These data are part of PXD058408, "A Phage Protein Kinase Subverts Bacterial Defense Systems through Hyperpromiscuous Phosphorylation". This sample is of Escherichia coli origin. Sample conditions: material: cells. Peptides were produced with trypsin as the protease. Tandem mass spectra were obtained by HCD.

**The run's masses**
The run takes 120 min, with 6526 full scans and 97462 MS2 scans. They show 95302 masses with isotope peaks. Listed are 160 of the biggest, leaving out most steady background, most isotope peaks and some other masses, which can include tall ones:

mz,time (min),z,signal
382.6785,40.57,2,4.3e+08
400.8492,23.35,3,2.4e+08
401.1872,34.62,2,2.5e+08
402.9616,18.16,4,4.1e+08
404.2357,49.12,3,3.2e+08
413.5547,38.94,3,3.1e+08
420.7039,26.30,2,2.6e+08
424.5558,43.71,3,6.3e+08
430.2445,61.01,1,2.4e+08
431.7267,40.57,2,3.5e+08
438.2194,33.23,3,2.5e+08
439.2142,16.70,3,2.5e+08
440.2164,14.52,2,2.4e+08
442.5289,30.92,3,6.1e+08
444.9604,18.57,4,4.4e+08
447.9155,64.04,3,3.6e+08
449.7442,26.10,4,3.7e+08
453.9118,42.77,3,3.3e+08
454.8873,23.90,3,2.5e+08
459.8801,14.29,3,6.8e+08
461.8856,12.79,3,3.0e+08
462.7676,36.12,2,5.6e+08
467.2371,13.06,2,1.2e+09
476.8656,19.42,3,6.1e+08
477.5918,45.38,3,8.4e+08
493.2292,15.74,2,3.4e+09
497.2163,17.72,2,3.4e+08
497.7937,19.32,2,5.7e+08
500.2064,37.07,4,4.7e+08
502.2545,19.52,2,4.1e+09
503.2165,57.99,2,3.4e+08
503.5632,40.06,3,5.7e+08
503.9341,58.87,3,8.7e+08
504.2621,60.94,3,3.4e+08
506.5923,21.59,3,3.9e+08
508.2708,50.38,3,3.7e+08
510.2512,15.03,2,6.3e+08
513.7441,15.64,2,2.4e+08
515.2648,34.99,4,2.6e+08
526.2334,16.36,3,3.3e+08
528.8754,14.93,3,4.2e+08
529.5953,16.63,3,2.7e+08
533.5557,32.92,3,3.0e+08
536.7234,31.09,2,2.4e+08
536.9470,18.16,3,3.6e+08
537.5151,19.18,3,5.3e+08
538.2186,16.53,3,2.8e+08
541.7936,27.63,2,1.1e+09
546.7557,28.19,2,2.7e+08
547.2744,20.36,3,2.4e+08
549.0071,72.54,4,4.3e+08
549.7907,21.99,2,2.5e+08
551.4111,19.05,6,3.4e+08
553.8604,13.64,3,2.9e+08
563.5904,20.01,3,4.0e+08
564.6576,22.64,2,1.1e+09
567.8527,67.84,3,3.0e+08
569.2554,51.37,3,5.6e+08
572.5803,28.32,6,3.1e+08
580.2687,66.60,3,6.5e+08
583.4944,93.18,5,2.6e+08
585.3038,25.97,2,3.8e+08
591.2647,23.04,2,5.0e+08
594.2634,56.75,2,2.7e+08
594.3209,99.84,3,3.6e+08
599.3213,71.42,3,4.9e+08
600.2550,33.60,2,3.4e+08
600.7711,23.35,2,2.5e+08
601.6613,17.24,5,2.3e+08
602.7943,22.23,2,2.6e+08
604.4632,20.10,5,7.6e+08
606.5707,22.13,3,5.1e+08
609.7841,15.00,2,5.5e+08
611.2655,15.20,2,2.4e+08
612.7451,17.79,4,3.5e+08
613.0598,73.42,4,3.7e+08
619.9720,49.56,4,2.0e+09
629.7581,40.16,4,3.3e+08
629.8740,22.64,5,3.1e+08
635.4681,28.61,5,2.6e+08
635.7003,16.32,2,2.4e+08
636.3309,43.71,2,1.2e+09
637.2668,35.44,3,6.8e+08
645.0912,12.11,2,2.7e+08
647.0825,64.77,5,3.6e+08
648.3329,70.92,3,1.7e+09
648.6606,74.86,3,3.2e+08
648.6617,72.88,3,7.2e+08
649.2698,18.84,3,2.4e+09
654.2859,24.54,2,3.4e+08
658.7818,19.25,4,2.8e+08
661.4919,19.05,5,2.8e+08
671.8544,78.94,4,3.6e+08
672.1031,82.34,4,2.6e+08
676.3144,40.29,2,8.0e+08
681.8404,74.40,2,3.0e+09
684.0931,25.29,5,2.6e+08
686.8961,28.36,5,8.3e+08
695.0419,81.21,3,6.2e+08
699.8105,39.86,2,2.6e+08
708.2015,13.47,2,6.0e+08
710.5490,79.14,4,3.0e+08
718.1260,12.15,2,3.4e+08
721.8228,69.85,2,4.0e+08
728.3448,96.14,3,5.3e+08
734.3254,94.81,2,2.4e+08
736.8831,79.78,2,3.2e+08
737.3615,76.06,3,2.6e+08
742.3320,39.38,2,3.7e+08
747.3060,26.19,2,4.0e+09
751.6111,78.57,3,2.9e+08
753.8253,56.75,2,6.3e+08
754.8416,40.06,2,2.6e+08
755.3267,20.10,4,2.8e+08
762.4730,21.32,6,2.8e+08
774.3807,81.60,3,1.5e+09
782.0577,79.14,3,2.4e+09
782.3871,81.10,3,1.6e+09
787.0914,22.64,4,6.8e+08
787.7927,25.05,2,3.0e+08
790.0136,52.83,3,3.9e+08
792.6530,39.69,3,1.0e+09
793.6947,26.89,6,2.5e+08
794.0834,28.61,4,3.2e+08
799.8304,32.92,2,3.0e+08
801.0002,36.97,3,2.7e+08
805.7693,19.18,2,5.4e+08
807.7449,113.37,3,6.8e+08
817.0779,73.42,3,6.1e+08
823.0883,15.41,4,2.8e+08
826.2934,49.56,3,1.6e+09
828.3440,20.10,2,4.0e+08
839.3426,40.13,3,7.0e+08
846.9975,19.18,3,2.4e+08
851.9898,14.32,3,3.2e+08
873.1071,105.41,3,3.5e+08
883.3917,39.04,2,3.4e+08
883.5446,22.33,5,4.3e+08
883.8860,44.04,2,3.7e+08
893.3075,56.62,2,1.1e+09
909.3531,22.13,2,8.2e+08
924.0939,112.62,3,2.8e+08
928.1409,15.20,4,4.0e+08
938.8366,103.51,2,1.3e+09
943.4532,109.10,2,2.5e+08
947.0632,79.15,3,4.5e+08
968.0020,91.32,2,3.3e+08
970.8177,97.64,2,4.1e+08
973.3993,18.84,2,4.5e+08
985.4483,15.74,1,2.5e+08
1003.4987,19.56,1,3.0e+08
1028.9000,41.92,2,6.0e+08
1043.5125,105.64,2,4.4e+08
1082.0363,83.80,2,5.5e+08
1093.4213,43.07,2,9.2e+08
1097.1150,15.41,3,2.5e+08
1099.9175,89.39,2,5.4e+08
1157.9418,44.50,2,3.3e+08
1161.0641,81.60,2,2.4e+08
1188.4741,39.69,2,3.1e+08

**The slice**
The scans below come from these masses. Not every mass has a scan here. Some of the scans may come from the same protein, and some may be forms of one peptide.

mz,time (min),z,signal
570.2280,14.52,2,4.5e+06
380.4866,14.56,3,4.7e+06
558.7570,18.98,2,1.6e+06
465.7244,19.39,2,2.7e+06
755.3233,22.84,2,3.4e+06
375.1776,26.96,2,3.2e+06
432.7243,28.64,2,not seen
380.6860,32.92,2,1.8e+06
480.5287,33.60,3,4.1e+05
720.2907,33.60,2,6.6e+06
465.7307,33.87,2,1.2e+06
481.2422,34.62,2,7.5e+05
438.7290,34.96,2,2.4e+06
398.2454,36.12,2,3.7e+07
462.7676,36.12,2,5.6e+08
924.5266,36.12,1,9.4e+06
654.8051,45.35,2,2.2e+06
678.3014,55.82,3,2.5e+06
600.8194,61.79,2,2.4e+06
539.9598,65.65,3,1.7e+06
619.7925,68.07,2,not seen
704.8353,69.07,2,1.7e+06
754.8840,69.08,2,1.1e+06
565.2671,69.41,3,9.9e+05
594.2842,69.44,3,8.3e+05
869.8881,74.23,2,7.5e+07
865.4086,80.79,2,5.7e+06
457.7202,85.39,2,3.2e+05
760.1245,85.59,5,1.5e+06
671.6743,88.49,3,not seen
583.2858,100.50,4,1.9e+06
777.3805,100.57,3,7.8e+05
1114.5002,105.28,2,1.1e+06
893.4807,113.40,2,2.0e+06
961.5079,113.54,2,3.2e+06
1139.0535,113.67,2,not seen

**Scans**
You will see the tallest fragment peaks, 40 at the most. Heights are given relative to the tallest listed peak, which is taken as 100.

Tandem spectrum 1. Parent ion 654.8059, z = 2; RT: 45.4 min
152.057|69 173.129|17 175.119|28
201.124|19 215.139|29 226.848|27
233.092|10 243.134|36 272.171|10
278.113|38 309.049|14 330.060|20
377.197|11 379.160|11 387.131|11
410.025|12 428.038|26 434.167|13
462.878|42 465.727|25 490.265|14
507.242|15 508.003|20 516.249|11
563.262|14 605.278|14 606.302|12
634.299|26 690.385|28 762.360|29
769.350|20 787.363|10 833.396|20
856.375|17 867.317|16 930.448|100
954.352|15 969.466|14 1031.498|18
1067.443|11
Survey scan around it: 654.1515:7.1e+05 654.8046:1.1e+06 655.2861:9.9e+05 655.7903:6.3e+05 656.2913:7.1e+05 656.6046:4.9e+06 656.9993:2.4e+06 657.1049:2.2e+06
Possible peptides:
1. YNTPAQAADAMR	99%
Annotation: 930.448 is y9 | 278.113 is b2 | 762.360 is y7 | 175.119 is y1 | 634.299 is y6 | 465.727 is y9^2 | 833.396 is y8 | 1031.498 is y10 | 507.242 is y10-H2O^2 | 563.262 is y5 | 379.160 is b3 | 516.249 is y10^2 | 377.197 is y3

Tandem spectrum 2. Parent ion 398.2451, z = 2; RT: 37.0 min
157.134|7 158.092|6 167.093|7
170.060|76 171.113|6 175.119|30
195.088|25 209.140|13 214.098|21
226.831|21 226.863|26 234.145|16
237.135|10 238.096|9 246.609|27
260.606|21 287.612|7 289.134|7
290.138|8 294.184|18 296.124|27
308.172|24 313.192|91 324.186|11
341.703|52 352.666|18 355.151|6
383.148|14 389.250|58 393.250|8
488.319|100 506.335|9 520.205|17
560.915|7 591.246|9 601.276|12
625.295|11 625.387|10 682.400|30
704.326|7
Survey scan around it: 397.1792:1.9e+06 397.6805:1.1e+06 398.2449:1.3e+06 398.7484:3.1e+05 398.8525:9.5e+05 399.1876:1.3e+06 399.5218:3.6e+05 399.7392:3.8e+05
Possible peptides:
1. LGHVTLR	98%
Annotation: 488.319 is y4 | 313.192 is y5^2 | 389.250 is y3 | 341.703 is y6^2 | 175.119 is y1 | 682.400 is y6 | 195.088 is internal GH | 308.172 is b3 | 209.140 is internal HV-CO | 625.387 is y5 | 237.135 is internal HV | 167.093 is internal GH-CO | 158.092 is y1-NH3 | 171.113 is b2

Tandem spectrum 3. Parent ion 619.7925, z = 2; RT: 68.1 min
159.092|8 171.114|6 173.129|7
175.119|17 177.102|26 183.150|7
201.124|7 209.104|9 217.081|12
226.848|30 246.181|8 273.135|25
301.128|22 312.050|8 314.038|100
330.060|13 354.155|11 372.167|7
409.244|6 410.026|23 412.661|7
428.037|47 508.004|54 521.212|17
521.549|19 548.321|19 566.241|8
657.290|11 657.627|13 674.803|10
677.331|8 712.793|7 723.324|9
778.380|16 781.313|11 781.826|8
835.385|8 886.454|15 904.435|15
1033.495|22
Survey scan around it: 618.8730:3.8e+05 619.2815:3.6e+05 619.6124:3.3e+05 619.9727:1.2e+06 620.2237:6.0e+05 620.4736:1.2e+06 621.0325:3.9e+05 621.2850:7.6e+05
Possible peptides:
1. TDMLTAMAEQK	90%
Annotation: 778.380 is y7 | 217.081 is b2 | 677.331 is y6 | 835.385 is b8

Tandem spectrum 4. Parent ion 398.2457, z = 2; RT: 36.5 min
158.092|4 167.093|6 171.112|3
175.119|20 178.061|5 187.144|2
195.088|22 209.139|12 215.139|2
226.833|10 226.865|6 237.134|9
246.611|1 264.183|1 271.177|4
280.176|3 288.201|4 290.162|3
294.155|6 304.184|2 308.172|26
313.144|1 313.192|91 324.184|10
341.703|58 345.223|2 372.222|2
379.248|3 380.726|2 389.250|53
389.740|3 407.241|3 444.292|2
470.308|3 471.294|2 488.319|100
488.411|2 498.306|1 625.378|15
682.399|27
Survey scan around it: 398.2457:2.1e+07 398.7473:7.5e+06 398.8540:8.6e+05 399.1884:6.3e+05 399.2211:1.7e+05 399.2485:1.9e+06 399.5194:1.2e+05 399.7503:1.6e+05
Same precursor as scan 2. The peaks in common include that scan's b3, y1, y3, y4, y5, y5^2, y6 and y6^2.
Possible peptides:
1. LGHVTLR	99%
Annotation: 488.319 is y4 | 313.192 is y5^2 | 341.703 is y6^2 | 389.250 is y3 | 682.399 is y6 | 308.172 is b3 | 195.088 is internal GH | 175.119 is y1 | 625.378 is y5 | 209.139 is internal HV-CO | 237.134 is internal HV | 167.093 is internal GH-CO | 294.155 is internal GHV | 288.201 is y2 | 158.092 is y1-NH3 | 271.177 is y2-NH3 | 290.162 is b3-H2O | 470.308 is y4-H2O | 407.241 is b4 | 171.112 is b2 | 379.248 is a4 | 280.176 is a3 | 304.184 is y5-H2O^2 | 372.222 is y3-NH3 | 471.294 is y4-NH3 | 215.139 is internal TL | 187.144 is internal TL-CO

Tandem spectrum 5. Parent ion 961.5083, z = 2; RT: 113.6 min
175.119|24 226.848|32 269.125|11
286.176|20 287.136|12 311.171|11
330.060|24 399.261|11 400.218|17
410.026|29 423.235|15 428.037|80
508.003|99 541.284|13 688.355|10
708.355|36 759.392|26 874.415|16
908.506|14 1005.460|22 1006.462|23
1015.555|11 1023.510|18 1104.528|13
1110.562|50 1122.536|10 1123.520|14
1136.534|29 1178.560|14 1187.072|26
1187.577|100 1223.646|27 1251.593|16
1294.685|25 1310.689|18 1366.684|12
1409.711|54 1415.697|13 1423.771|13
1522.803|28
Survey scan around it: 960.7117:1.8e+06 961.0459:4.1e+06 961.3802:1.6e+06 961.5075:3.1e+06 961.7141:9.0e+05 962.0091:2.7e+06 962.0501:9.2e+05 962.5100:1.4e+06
Possible peptides:
1. IGASAIDALSDQMLITFR	99%
Annotation: 1409.711 is y12 | 1110.562 is y9 | 1522.803 is y13 | 1223.646 is y10 | 1294.685 is y11 | 175.119 is y1 | 400.218 is b5 | 423.235 is y3 | 908.506 is y7 | 287.136 is internal GASA | 311.171 is b4-H2O

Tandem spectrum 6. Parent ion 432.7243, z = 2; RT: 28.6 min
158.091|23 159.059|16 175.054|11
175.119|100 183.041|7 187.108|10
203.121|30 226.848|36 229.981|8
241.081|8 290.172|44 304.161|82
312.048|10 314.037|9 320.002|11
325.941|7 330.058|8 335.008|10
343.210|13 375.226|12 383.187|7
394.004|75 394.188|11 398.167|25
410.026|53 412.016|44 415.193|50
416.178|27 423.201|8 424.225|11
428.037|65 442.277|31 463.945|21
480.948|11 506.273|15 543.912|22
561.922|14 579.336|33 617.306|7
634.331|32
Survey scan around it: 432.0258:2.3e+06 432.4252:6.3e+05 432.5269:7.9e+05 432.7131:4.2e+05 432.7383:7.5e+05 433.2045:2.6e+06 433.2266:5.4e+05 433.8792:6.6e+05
Possible peptides:
1. MVQAYPR	95%
Annotation: 175.119 is y1 | 634.331 is y5 | 203.121 is a2 | 158.091 is y1-NH3 | 506.273 is y4 | 617.306 is y5-NH3

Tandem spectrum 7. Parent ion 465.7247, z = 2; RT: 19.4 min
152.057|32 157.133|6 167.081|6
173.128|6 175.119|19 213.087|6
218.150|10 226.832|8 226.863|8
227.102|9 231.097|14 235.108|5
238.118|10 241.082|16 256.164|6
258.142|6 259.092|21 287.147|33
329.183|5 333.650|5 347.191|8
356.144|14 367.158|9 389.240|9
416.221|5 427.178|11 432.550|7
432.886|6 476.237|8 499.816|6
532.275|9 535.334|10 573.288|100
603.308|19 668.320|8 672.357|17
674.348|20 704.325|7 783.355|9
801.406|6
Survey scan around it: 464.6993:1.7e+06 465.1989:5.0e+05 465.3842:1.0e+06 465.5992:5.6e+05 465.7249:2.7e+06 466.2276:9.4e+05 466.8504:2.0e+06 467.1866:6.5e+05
Possible peptides:
1. EEVPEEAK	99%
Annotation: 573.288 is y5 | 287.147 is y5^2 | 259.092 is b2 | 672.357 is y6 | 241.082 is b2-H2O | 231.097 is a2 | 356.144 is internal PEE | 218.150 is y2 | 227.102 is internal PE | 476.237 is y4 | 347.191 is y3 | 801.406 is y7 | 329.183 is y3-H2O

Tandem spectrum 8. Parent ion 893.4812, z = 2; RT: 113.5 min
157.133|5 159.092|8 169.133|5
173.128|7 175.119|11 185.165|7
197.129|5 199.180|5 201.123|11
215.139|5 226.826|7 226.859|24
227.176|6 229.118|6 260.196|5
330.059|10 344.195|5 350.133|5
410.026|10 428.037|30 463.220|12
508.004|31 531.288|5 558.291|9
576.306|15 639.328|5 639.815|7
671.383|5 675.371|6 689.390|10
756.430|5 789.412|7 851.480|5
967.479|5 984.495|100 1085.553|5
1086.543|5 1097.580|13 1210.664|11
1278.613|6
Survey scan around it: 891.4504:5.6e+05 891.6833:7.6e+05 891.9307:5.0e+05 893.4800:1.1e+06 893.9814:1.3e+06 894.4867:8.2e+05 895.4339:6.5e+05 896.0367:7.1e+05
Possible peptides:
1. LSFDILIPPDQIMGAR	90%
Annotation: 984.495 is y9 | 576.306 is b5 | 1097.580 is y10 | 463.220 is b4 | 1210.664 is y11 | 201.123 is b2 | 175.119 is y1 | 689.390 is b6 | 558.291 is b5-H2O | 173.128 is a2 | 229.118 is internal DI | 227.176 is internal IL | 350.133 is internal SFD | 671.383 is b6-H2O | 199.180 is internal IL-CO

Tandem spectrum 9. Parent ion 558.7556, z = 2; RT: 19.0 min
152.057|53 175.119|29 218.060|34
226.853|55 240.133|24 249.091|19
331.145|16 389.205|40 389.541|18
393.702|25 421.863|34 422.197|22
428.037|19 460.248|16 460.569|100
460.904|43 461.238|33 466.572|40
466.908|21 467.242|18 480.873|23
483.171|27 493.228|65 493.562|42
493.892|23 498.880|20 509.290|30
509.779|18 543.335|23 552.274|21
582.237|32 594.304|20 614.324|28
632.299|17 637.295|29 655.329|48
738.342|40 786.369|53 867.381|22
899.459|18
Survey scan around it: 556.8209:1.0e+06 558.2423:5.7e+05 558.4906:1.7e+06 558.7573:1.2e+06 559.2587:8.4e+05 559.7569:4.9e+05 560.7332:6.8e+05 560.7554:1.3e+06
Possible peptides:
1. GC(+57.02)IMGSAHQR	90%
Annotation: 786.369 is y7 | 655.329 is y6 | 218.060 is b2 | 175.119 is y1 | 899.459 is y8 | 331.145 is b3

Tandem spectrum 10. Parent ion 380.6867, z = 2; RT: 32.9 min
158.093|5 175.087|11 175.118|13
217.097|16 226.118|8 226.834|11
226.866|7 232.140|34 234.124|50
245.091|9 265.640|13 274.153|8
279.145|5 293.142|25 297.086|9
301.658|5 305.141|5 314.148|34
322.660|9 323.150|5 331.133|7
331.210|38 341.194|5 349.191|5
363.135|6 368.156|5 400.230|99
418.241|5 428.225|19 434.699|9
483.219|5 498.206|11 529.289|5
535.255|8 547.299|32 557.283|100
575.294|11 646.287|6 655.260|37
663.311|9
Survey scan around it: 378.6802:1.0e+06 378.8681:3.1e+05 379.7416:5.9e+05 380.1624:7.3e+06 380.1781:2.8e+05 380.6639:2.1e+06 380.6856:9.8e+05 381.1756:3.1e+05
Possible peptides:
1. PQADAMK	65%
Annotation: 663.311 is y6 | 226.118 is b2 | 535.255 is y5 | 646.287 is y6-NH3 | 349.191 is y3 | 279.145 is b3-H2O | 323.150 is y6-H2O^2 | 483.219 is b5

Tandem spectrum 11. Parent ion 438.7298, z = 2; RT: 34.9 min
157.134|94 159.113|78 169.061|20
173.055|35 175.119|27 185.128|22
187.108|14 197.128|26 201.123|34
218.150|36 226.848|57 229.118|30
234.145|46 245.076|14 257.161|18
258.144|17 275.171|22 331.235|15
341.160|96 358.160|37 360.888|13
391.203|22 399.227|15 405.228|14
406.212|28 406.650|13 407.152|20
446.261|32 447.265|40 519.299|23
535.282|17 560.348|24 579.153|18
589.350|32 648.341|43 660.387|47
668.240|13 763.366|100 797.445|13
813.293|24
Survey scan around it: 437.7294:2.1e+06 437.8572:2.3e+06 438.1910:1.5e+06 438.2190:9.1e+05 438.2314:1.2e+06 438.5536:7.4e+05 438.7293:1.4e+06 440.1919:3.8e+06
Possible peptides:
1. IDELMQK	99%
Annotation: 763.366 is y6 | 648.341 is y5 | 358.160 is b3 | 201.123 is a2 | 229.118 is b2 | 406.212 is y3 | 519.299 is y4 | 275.171 is y2 | 257.161 is y2-H2O | 258.144 is y2-NH3
Apparently also in the isolation window: DGAANSHAAIMVR [z=3] - 173.055 is b2 | 175.119 is y1 | 405.228 is y3 | 589.350 is y5 | 660.387 is y6 | 797.445 is y7

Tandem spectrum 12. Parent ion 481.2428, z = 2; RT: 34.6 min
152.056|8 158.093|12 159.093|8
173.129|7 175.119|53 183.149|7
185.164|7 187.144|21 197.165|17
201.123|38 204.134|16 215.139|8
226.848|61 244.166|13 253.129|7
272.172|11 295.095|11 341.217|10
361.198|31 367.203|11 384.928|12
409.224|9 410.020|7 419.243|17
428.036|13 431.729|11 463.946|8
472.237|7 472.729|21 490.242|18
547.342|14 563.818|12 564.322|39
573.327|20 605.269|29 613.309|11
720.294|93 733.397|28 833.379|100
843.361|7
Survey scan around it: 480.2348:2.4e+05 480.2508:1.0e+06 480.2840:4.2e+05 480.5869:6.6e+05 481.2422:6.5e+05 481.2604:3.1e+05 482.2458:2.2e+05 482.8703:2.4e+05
Possible peptides:
1. KLDDEWR	99%
Annotation: 833.379 is y6 | 720.294 is y5 | 175.119 is y1 | 361.198 is y2 | 605.269 is y4 | 472.729 is parent-NH3^2 | 490.242 is y3 | 158.093 is y1-NH3 | 159.093 is imm W | 472.237 is b4

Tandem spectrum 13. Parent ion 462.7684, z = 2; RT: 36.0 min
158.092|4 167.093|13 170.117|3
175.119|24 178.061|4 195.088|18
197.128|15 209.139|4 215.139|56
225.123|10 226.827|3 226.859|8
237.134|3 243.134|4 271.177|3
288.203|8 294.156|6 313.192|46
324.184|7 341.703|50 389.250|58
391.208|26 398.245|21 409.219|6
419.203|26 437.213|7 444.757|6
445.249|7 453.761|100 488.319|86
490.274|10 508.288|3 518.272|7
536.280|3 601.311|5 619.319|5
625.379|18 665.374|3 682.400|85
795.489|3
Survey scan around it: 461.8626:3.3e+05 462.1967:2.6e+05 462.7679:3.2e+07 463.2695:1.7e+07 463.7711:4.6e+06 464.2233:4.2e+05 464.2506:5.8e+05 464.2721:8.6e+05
Compared with scan 4, this peptide measures about 129.05 Da heavier. The two peak together, so the shorter may have broken off the longer in the ion source. Shared peaks include that scan's y1, y2, y3, y4, y5, y5^2, y6 and y6^2. Moved by the same mass: that scan's b3 to 437.213 (b4 here), b4 to 536.280 (b5 here).
Possible peptides:
1. ELGHVTLR	99%
Annotation: 453.761 is parent-H2O^2 | 488.319 is y4 | 682.400 is y6 | 389.250 is y3 | 215.139 is a2 | 341.703 is y6^2 | 313.192 is y5^2 | 419.203 is b4-H2O | 175.119 is y1 | 398.245 is y7^2 | 195.088 is internal GH | 625.379 is y5 | 167.093 is internal GH-CO | 225.123 is b2-H2O | 288.203 is y2 | 437.213 is b4 | 518.272 is b5-H2O | 409.219 is a4 | 294.156 is internal GHV | 619.319 is b6-H2O | 209.139 is internal HV-CO | 158.092 is y1-NH3 | 243.134 is b2 | 237.134 is internal HV | 508.288 is a5 | 795.489 is y7 | 271.177 is y2-NH3 | 665.374 is y6-NH3 | 536.280 is b5

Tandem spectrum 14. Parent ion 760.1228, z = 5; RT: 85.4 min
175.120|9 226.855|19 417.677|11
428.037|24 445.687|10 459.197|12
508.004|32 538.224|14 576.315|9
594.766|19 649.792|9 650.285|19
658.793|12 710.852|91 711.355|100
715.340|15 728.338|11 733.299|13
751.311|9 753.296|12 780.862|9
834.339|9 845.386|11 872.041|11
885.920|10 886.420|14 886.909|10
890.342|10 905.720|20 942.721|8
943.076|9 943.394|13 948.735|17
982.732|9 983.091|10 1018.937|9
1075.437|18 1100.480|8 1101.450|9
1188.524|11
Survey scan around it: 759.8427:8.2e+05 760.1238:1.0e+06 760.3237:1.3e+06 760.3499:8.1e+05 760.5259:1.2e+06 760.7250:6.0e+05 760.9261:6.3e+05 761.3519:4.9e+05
Possible peptides:
1. EQGHQGNTTETGGYHYSMEEMLQLGQHC(+57.02)SMAER	90%
Annotation: 905.720 is y23^3 | 650.285 is y11-NH3^2 | 594.766 is y10^2 | 1075.437 is y9 | 948.735 is y24^3 | 715.340 is y12^2 | 538.224 is y9^2 | 733.299 is b7-H2O | 658.793 is y11^2 | 753.296 is y6 | 872.041 is y22^3 | 845.386 is y14^2 | 417.677 is b8-H2O^2 | 1188.524 is y10 | 445.687 is y7^2 | 751.311 is b7 | 1018.937 is y17^2 | 780.862 is y13^2 | 175.120 is y1 | 649.792 is y11-H2O^2 | 834.339 is b8-H2O | 1100.480 is y18^2

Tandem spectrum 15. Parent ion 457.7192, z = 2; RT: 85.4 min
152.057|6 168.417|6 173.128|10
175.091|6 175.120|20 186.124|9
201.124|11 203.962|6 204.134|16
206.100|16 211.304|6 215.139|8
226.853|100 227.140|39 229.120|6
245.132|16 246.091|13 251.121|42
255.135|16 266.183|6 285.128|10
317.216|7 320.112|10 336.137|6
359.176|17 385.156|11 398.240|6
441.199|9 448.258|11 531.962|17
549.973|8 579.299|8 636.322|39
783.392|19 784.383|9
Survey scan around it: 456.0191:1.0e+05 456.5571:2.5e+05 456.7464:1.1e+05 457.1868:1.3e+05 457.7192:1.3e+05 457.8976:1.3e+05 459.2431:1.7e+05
Possible peptides:
1. MFGMMLGK	99%
Annotation: 251.121 is a2 | 636.322 is y6 | 783.392 is y7 | 204.134 is y2 | 448.258 is y4 | 320.112 is internal GMM | 186.124 is y2-H2O | 579.299 is y5 | 317.216 is y3 | 336.137 is b3

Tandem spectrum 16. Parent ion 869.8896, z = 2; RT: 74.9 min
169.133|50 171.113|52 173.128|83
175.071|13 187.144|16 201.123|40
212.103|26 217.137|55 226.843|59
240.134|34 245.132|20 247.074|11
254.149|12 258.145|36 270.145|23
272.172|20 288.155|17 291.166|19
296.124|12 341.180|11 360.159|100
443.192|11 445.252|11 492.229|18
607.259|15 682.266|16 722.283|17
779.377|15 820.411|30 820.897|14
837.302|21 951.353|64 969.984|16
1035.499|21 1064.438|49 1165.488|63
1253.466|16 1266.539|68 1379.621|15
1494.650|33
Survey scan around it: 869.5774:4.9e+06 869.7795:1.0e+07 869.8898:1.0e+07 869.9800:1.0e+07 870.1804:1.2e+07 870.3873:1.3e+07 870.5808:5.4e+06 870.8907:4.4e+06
Possible peptides:
1. LMDLTTLNDDDTDEK	99%
Annotation: 360.159 is b3 | 1266.539 is y11 | 951.353 is y8 | 1165.488 is y10 | 217.137 is a2 | 1064.438 is y9 | 258.145 is y2-H2O | 1494.650 is y13 | 837.302 is y7 | 245.132 is b2 | 492.229 is y4 | 722.283 is y6 | 1379.621 is y12 | 607.259 is y5 | 247.074 is internal MD

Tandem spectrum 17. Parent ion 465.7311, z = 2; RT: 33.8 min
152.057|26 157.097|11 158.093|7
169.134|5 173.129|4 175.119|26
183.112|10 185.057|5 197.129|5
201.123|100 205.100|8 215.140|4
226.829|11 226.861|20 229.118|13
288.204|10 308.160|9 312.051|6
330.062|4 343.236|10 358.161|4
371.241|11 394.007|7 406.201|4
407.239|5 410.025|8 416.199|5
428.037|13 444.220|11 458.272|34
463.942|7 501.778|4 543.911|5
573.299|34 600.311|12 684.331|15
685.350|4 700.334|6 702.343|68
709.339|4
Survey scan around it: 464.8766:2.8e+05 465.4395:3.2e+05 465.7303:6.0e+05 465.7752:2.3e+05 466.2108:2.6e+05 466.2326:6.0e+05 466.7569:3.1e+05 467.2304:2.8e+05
Possible peptides:
1. DLEDSPVR	99%
Annotation: 201.123 is a2 | 702.343 is y6 | 458.272 is y4 | 573.299 is y5 | 175.119 is y1 | 684.331 is y6-H2O | 229.118 is b2 | 371.241 is y3 | 158.093 is y1-NH3 | 169.134 is internal PV-CO | 197.129 is internal PV | 358.161 is b3

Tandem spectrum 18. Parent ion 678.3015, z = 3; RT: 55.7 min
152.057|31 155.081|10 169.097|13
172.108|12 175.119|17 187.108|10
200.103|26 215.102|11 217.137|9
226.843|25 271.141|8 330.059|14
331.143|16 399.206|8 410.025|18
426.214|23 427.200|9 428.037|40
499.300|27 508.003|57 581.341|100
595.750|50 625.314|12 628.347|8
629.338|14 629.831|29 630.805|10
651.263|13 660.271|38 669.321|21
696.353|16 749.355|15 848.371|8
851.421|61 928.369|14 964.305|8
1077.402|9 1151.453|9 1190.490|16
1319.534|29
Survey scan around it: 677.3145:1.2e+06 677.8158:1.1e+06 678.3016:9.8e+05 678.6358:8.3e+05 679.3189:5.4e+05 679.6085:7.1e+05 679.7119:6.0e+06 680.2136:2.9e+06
Possible peptides:
1. QAMIAAGAPADC(+305.07)EPQVR	40%
Annotation: 660.271 is y9^2 | 1319.534 is y9 | 499.300 is y4 | 200.103 is b2 | 426.214 is b4-H2O | 175.119 is y1 | 696.353 is b8-H2O | 331.143 is b3 | 651.263 is y9-H2O^2 | 172.108 is a2 | 625.314 is b7-H2O | 427.200 is b4-NH3 | 1151.453 is y7 | 271.141 is internal AAGA | 628.347 is y5

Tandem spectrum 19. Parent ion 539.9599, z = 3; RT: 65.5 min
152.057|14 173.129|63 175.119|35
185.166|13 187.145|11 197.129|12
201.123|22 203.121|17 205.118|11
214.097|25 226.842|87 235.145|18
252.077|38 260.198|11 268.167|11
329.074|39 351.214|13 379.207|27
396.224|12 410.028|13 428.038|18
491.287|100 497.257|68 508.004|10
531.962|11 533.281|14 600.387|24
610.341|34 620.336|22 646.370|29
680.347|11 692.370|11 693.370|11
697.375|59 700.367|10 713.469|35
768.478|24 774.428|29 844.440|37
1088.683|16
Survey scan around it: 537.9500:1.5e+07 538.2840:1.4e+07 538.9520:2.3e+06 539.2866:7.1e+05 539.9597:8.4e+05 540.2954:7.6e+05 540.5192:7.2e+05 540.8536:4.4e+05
Possible peptides:
1. GALHPGLQFSLGQHR	99%
Annotation: 497.257 is y4 | 697.375 is y6 | 844.440 is y7 | 175.119 is y1 | 610.341 is y5 | 646.370 is b7 | 774.428 is b8 | 379.207 is b4 | 620.336 is y11^2 | 533.281 is b6 | 351.214 is a4 | 396.224 is internal PGLQ | 268.167 is internal PGL | 680.347 is y6-NH3

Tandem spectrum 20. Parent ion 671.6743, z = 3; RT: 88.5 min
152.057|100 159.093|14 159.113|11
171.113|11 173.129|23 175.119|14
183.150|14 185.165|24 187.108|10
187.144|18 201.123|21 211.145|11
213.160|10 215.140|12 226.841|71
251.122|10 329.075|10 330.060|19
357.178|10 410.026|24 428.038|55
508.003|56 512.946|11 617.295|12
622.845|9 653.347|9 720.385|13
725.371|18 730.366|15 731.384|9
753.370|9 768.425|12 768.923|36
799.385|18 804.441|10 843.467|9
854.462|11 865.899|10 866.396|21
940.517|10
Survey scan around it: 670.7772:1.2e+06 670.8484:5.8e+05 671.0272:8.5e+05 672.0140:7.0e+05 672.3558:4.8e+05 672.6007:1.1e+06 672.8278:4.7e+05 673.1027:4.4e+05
Possible peptides:
1. LVEYHQMTAPLIGYYSK	90%
Annotation: 185.165 is a2 | 617.295 is y5 | 940.517 is y8 | 213.160 is b2 | 357.178 is y6-NH3^2 | 843.467 is y7

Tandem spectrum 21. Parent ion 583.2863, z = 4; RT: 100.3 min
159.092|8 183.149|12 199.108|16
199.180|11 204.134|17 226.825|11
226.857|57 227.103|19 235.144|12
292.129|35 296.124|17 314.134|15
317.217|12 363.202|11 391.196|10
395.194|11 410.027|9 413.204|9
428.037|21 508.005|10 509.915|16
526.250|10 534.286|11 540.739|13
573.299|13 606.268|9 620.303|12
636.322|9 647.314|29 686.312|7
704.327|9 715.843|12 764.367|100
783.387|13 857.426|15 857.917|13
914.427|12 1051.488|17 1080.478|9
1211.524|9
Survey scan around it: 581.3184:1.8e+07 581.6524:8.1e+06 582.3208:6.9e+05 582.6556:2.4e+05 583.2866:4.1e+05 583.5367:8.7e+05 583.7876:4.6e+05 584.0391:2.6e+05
Relative to scan 15, this peptide measures about 1415.69 Da heavier. Shared peaks include scan 15's y2, y3, y6 and y7.
Possible peptides:
1. AGYVPESVPLEHHMFGMMLGK	99%
Annotation: 764.367 is y13^2 | 292.129 is b3 | 647.314 is y17^3 | 227.103 is internal PE | 204.134 is y2 | 1051.488 is y9 | 296.124 is internal PES-H2O | 199.108 is internal PE-CO | 509.915 is y13^3 | 857.426 is y15^2 | 314.134 is internal PES | 783.387 is y7 | 914.427 is y8 | 715.843 is y12^2 | 317.217 is y3 | 363.202 is a4 | 391.196 is b4 | 526.250 is y9^2 | 704.327 is b7 | 636.322 is y6 | 413.204 is internal VPES | 686.312 is b7-H2O

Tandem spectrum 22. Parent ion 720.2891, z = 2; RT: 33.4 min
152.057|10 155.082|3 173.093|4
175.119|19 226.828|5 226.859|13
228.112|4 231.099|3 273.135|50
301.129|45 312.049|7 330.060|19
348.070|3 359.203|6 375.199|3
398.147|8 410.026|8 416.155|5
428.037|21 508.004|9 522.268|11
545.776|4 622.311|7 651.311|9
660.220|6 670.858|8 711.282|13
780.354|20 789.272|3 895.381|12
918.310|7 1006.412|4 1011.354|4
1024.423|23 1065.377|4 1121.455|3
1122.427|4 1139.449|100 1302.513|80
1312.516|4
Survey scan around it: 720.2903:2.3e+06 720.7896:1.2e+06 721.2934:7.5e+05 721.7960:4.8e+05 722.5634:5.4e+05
Possible peptides:
1. HYDEDEEFAER	99%
Annotation: 1139.449 is y9 | 1302.513 is y10 | 273.135 is a2 | 301.129 is b2 | 1024.423 is y8 | 780.354 is y6 | 175.119 is y1 | 711.282 is parent-H2O^2 | 895.381 is y7 | 522.268 is y4 | 651.311 is y5 | 398.147 is b3-H2O | 918.310 is b7 | 660.220 is b5 | 416.155 is b3 | 1122.427 is y9-NH3 | 1006.412 is y8-H2O | 1065.377 is b8 | 789.272 is b6 | 375.199 is y3

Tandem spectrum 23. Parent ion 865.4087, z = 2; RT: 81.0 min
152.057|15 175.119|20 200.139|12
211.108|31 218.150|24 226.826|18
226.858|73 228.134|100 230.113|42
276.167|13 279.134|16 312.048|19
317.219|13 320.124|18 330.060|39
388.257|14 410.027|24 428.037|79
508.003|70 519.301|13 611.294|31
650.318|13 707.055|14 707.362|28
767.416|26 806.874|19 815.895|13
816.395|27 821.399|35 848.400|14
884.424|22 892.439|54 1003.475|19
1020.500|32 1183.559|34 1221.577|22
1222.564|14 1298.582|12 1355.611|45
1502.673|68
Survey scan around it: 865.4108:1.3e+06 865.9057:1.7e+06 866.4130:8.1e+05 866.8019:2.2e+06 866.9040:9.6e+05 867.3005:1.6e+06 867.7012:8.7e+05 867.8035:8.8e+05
Possible peptides:
1. VQFGDYQANGMMAVAK	99%
Annotation: 228.134 is b2 | 1502.673 is y14 | 892.439 is y9 | 1355.611 is y13 | 821.399 is y8 | 1183.559 is y11 | 1020.500 is y10 | 211.108 is b2-NH3 | 707.362 is y7 | 218.150 is y2 | 806.874 is y15-H2O^2 | 1003.475 is y10-NH3 | 320.124 is internal FGD | 388.257 is y4 | 519.301 is y5 | 317.219 is y3 | 200.139 is a2 | 1298.582 is y12

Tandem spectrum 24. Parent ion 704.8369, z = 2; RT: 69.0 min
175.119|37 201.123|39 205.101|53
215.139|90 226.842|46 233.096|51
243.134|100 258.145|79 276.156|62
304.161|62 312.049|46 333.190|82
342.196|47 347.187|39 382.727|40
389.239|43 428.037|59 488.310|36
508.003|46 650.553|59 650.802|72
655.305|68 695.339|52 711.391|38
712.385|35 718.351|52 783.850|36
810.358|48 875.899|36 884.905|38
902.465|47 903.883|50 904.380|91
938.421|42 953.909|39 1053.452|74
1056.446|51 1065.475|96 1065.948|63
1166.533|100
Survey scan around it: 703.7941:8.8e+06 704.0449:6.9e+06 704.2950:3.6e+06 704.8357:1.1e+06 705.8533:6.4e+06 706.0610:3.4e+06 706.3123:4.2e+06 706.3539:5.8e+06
Possible peptides:
1. IELDQDYIDER	99%
Annotation: 243.134 is b2 | 1166.533 is y9 | 215.139 is a2 | 1053.452 is y8 | 304.161 is y2 | 695.339 is y5 | 810.358 is y6 | 938.421 is y7 | 175.119 is y1

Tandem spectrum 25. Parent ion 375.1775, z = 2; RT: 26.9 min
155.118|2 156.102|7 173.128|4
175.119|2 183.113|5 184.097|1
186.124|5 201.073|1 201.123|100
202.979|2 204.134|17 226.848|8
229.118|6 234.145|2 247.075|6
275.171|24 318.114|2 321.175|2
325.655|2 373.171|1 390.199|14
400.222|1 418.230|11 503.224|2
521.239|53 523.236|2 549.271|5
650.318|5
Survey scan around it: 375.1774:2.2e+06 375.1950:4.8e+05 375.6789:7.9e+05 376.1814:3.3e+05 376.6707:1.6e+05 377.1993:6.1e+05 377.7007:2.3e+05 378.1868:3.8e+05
Possible peptides:
1. DIMDAGK	99%
Annotation: 201.123 is a2 | 521.239 is y5 | 275.171 is y3 | 204.134 is y2 | 390.199 is y4 | 229.118 is b2 | 247.075 is internal MD | 186.124 is y2-H2O | 503.224 is y5-H2O | 318.114 is internal MDA | 373.171 is y4-NH3

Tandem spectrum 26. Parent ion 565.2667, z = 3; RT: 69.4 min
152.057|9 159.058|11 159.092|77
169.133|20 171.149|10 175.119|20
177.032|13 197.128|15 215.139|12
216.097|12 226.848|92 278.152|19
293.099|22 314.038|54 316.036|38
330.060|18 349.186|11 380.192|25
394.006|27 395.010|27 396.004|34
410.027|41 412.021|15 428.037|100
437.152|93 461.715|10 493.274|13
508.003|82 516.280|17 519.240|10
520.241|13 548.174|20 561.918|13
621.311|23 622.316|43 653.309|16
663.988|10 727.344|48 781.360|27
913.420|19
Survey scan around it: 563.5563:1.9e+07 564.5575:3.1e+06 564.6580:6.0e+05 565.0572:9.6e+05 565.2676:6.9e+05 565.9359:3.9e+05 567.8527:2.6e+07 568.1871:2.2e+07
Possible peptides:
1. LEHIC(+57.02)QWYNTAMK	99%
Annotation: 159.092 is imm W | 727.344 is y6 | 781.360 is b6 | 380.192 is b3 | 913.420 is y7 | 278.152 is y2 | 653.309 is b5 | 493.274 is b4 | 215.139 is a2 | 349.186 is y3

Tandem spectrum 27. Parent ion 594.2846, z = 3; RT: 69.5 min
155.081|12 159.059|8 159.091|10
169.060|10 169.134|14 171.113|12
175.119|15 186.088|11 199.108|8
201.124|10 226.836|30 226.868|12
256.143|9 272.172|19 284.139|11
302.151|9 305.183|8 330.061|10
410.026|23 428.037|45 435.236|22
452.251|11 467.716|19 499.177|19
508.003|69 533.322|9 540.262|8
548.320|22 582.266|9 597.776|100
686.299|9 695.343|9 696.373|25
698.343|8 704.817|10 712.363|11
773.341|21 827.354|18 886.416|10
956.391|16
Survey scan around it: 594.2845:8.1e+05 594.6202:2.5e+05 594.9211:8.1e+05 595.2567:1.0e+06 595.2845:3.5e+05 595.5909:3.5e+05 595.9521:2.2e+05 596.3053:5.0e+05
Possible peptides:
1. TPVGNTAAIC(+305.07)IYPR	90%
Annotation: 548.320 is y4 | 435.236 is y3 | 272.172 is y2 | 956.391 is y5 | 175.119 is y1 | 171.113 is a2 | 712.363 is b8 | 704.817 is y10-H2O^2 | 695.343 is b8-NH3 | 199.108 is b2

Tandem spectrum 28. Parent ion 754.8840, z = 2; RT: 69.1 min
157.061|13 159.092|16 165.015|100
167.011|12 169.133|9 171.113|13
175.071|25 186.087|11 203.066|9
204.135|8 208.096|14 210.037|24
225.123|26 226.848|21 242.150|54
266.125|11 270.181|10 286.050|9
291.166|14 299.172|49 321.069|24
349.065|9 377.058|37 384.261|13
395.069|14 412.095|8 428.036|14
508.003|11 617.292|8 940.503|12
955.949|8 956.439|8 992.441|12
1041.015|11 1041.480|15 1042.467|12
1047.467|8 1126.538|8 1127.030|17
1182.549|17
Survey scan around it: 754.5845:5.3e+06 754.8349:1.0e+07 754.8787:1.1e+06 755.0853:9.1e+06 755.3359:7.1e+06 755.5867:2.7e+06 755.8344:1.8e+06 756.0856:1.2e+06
Possible peptides:
1. HQMTAPLIGYYSK	45%
Annotation: 940.503 is y8 | 266.125 is b2 | 617.292 is y5

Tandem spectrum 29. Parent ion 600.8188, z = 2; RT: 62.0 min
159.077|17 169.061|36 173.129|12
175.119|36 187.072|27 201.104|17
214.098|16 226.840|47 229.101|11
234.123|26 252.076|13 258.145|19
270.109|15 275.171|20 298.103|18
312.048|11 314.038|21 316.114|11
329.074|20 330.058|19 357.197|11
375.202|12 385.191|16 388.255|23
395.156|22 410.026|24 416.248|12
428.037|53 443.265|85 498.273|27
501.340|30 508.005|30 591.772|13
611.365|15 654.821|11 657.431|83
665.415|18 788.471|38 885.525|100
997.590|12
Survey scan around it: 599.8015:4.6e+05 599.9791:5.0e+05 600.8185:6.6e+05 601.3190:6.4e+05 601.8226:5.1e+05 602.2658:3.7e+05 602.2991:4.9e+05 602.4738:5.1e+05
Possible peptides:
1. EGEPMGVIIQK	99%
Annotation: 885.525 is y8 | 443.265 is y8^2 | 657.431 is y6 | 788.471 is y7 | 169.061 is b2-H2O | 501.340 is y4 | 498.273 is internal PMGVI | 187.072 is b2 | 388.255 is y3 | 395.156 is b4-H2O | 275.171 is y2 | 258.145 is y2-NH3 | 298.103 is b3-H2O | 201.104 is internal PM-CO | 159.077 is a2 | 385.191 is internal PMGV | 316.114 is b3 | 229.101 is internal PM

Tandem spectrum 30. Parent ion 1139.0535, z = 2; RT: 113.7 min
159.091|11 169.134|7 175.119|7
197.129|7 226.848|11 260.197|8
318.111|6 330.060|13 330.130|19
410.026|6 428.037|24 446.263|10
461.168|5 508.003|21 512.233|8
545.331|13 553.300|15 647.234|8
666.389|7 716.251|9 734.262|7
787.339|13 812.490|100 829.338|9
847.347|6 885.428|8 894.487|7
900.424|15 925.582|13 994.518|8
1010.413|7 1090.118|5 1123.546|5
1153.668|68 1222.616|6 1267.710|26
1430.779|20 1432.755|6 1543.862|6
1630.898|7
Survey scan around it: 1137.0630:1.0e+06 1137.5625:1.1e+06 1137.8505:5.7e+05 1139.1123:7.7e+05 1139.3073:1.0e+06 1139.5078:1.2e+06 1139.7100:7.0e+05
Possible peptides:
1. DDVMGESLYNPMLPGIVADLK	90%
Annotation: 812.490 is y8 | 1153.668 is y11 | 1267.710 is y12 | 1430.779 is y13 | 330.130 is b3 | 553.300 is internal PGIVAD | 545.331 is y5 | 925.582 is y9 | 446.263 is y4 | 716.251 is b7-H2O | 829.338 is b8-H2O | 647.234 is b6 | 260.197 is y2 | 734.262 is b7 | 1630.898 is y15 | 1010.413 is b9 | 318.111 is internal MGE | 1543.862 is y14 | 847.347 is b8 | 461.168 is b4

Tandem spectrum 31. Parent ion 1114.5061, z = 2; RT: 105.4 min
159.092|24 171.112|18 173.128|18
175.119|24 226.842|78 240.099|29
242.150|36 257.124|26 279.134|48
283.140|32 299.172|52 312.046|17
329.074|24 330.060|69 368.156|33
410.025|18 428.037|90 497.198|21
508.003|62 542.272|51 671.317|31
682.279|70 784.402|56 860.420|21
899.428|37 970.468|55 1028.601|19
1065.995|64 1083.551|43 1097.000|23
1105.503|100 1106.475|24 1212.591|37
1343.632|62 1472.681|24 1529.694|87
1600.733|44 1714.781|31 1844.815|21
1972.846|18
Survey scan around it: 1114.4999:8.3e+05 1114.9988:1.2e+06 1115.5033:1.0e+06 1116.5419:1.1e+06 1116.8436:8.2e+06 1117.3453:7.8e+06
Possible peptides:
1. QQQENAGEMELADLEGFYR	99%
Annotation: 1105.503 is parent-H2O^2 | 1529.694 is y13 | 682.279 is b6-NH3 | 1343.632 is y11 | 784.402 is y6 | 970.468 is y8 | 542.272 is y4 | 1600.733 is y14 | 1083.551 is y9 | 899.428 is y7 | 1212.591 is y10 | 368.156 is b3-NH3 | 1714.781 is y15 | 671.317 is y5 | 240.099 is b2-NH3 | 257.124 is b2 | 175.119 is y1 | 1472.681 is y12 | 497.198 is b4-NH3

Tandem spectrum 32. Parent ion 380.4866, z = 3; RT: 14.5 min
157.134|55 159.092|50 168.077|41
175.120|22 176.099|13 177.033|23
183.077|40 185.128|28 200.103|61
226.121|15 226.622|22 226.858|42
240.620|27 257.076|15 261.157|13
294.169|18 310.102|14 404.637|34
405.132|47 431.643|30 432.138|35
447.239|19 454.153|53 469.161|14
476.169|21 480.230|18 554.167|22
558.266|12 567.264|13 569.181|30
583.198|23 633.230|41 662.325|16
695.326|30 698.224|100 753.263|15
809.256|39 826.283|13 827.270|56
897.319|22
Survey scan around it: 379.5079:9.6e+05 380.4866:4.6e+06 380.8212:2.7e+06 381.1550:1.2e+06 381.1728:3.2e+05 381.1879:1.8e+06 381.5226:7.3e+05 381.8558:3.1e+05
Possible peptides:
1. IAQEDC(+305.07)R	90%
Annotation: 698.224 is y3 | 827.270 is y4 | 157.134 is a2 | 405.132 is y4-H2O^2 | 809.256 is y4-H2O | 185.128 is b2 | 583.198 is y2 | 175.120 is y1 | 469.161 is y5-H2O^2

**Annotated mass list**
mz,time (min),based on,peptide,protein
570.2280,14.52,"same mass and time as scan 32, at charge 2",IAQEDC(+305.07)R,adk
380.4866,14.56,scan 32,IAQEDC(+305.07)R,adk
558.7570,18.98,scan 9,GC(+57.02)IMGSAHQR,yigL
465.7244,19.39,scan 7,EEVPEEAK,rnr
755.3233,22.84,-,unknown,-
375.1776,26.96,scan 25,DIMDAGK,adk
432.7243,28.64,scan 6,MVQAYPR,trmA
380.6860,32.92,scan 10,PQADAMK (uncertain),"adk, if the peptide is right"
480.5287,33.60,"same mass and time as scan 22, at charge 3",HYDEDEEFAER,argS
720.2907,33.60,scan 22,HYDEDEEFAER,argS
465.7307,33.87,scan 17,DLEDSPVR,nanE
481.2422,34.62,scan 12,KLDDEWR,trmA
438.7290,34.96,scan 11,IDELMQK,yihI
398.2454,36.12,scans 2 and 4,LGHVTLR,srlB
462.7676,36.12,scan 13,ELGHVTLR,srlB
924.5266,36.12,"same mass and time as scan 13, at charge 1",ELGHVTLR,srlB
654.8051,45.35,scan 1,YNTPAQAADAMR,nanE
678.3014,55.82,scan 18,QAMIAAGAPADC(+305.07)EPQVR (only a guess),"argS, if the peptide is right"
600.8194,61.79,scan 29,EGEPMGVIIQK,argS
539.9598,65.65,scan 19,GALHPGLQFSLGQHR,srlB
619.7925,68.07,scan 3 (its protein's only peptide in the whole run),TDMLTAMAEQK,ulaR (rests on one peptide)
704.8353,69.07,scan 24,IELDQDYIDER,trmA
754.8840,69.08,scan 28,HQMTAPLIGYYSK (only a guess),"adk, if the peptide is right"
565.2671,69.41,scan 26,LEHIC(+57.02)QWYNTAMK,nanE
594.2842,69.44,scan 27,TPVGNTAAIC(+305.07)IYPR,deoC
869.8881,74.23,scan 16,LMDLTTLNDDDTDEK,deoC
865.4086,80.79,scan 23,VQFGDYQANGMMAVAK,argS
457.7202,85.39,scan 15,MFGMMLGK,argS
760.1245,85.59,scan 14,EQGHQGNTTETGGYHYSMEEMLQLGQHC(+57.02)SMAER,rnr
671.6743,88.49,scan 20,LVEYHQMTAPLIGYYSK,adk
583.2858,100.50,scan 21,AGYVPESVPLEHHMFGMMLGK,argS
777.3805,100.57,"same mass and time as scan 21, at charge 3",AGYVPESVPLEHHMFGMMLGK,argS
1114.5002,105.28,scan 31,QQQENAGEMELADLEGFYR,argS
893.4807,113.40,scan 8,LSFDILIPPDQIMGAR,rnr
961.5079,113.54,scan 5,IGASAIDALSDQMLITFR,srlB
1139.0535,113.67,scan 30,DDVMGESLYNPMLPGIVADLK,argS

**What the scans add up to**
- Scans 1, 17 and 26: 3 peptides of Putative N-acetylmannosamine-6-phosphate 2-epimerase (nanE, Q8X9G9). These scans cover residues 76-83, 187-198 and 213-225 of its 229 residues.
- Scans 2, 4, 5, 13 and 19: 4 peptides of PTS system glucitol/sorbitol-specific EIIA component (srlB, P05706). These scans cover residues 12-29, 50-64 and 80-87 of its 123 residues.
- Scans 6, 12 and 24: 3 peptides of tRNA/tmRNA (uracil-C(5))-methyltransferase (trmA, P23003). These scans cover residues 127-133, 161-171 and 312-318 of its 366 residues.
- Scans 7, 8 and 14: 3 peptides of Ribonuclease R (rnr, P21499). These scans cover residues 172-187, 250-257 and 589-621 of its 813 residues.
- Scans 15, 21, 22, 23, 29, 30 and 31: 7 peptides of Arginine--tRNA ligase (argS, Q8XCH2). These scans cover residues 34-49, 176-194, 199-209, 253-273, 296-306 and 355-375 of its 577 residues. Scan 18 may belong here too.
- Scans 16 and 27: 2 peptides of Deoxyribose-phosphate aldolase (deoC, Q8XB36). These scans cover residues 14-28 and 38-51 of its 259 residues.
- Scans 20, 25 and 32: 3 peptides of Adenylate kinase (adk, P69442). These scans cover residues 51-57, 72-78 and 168-184 of its 214 residues. Scans 10 and 28 may belong here too.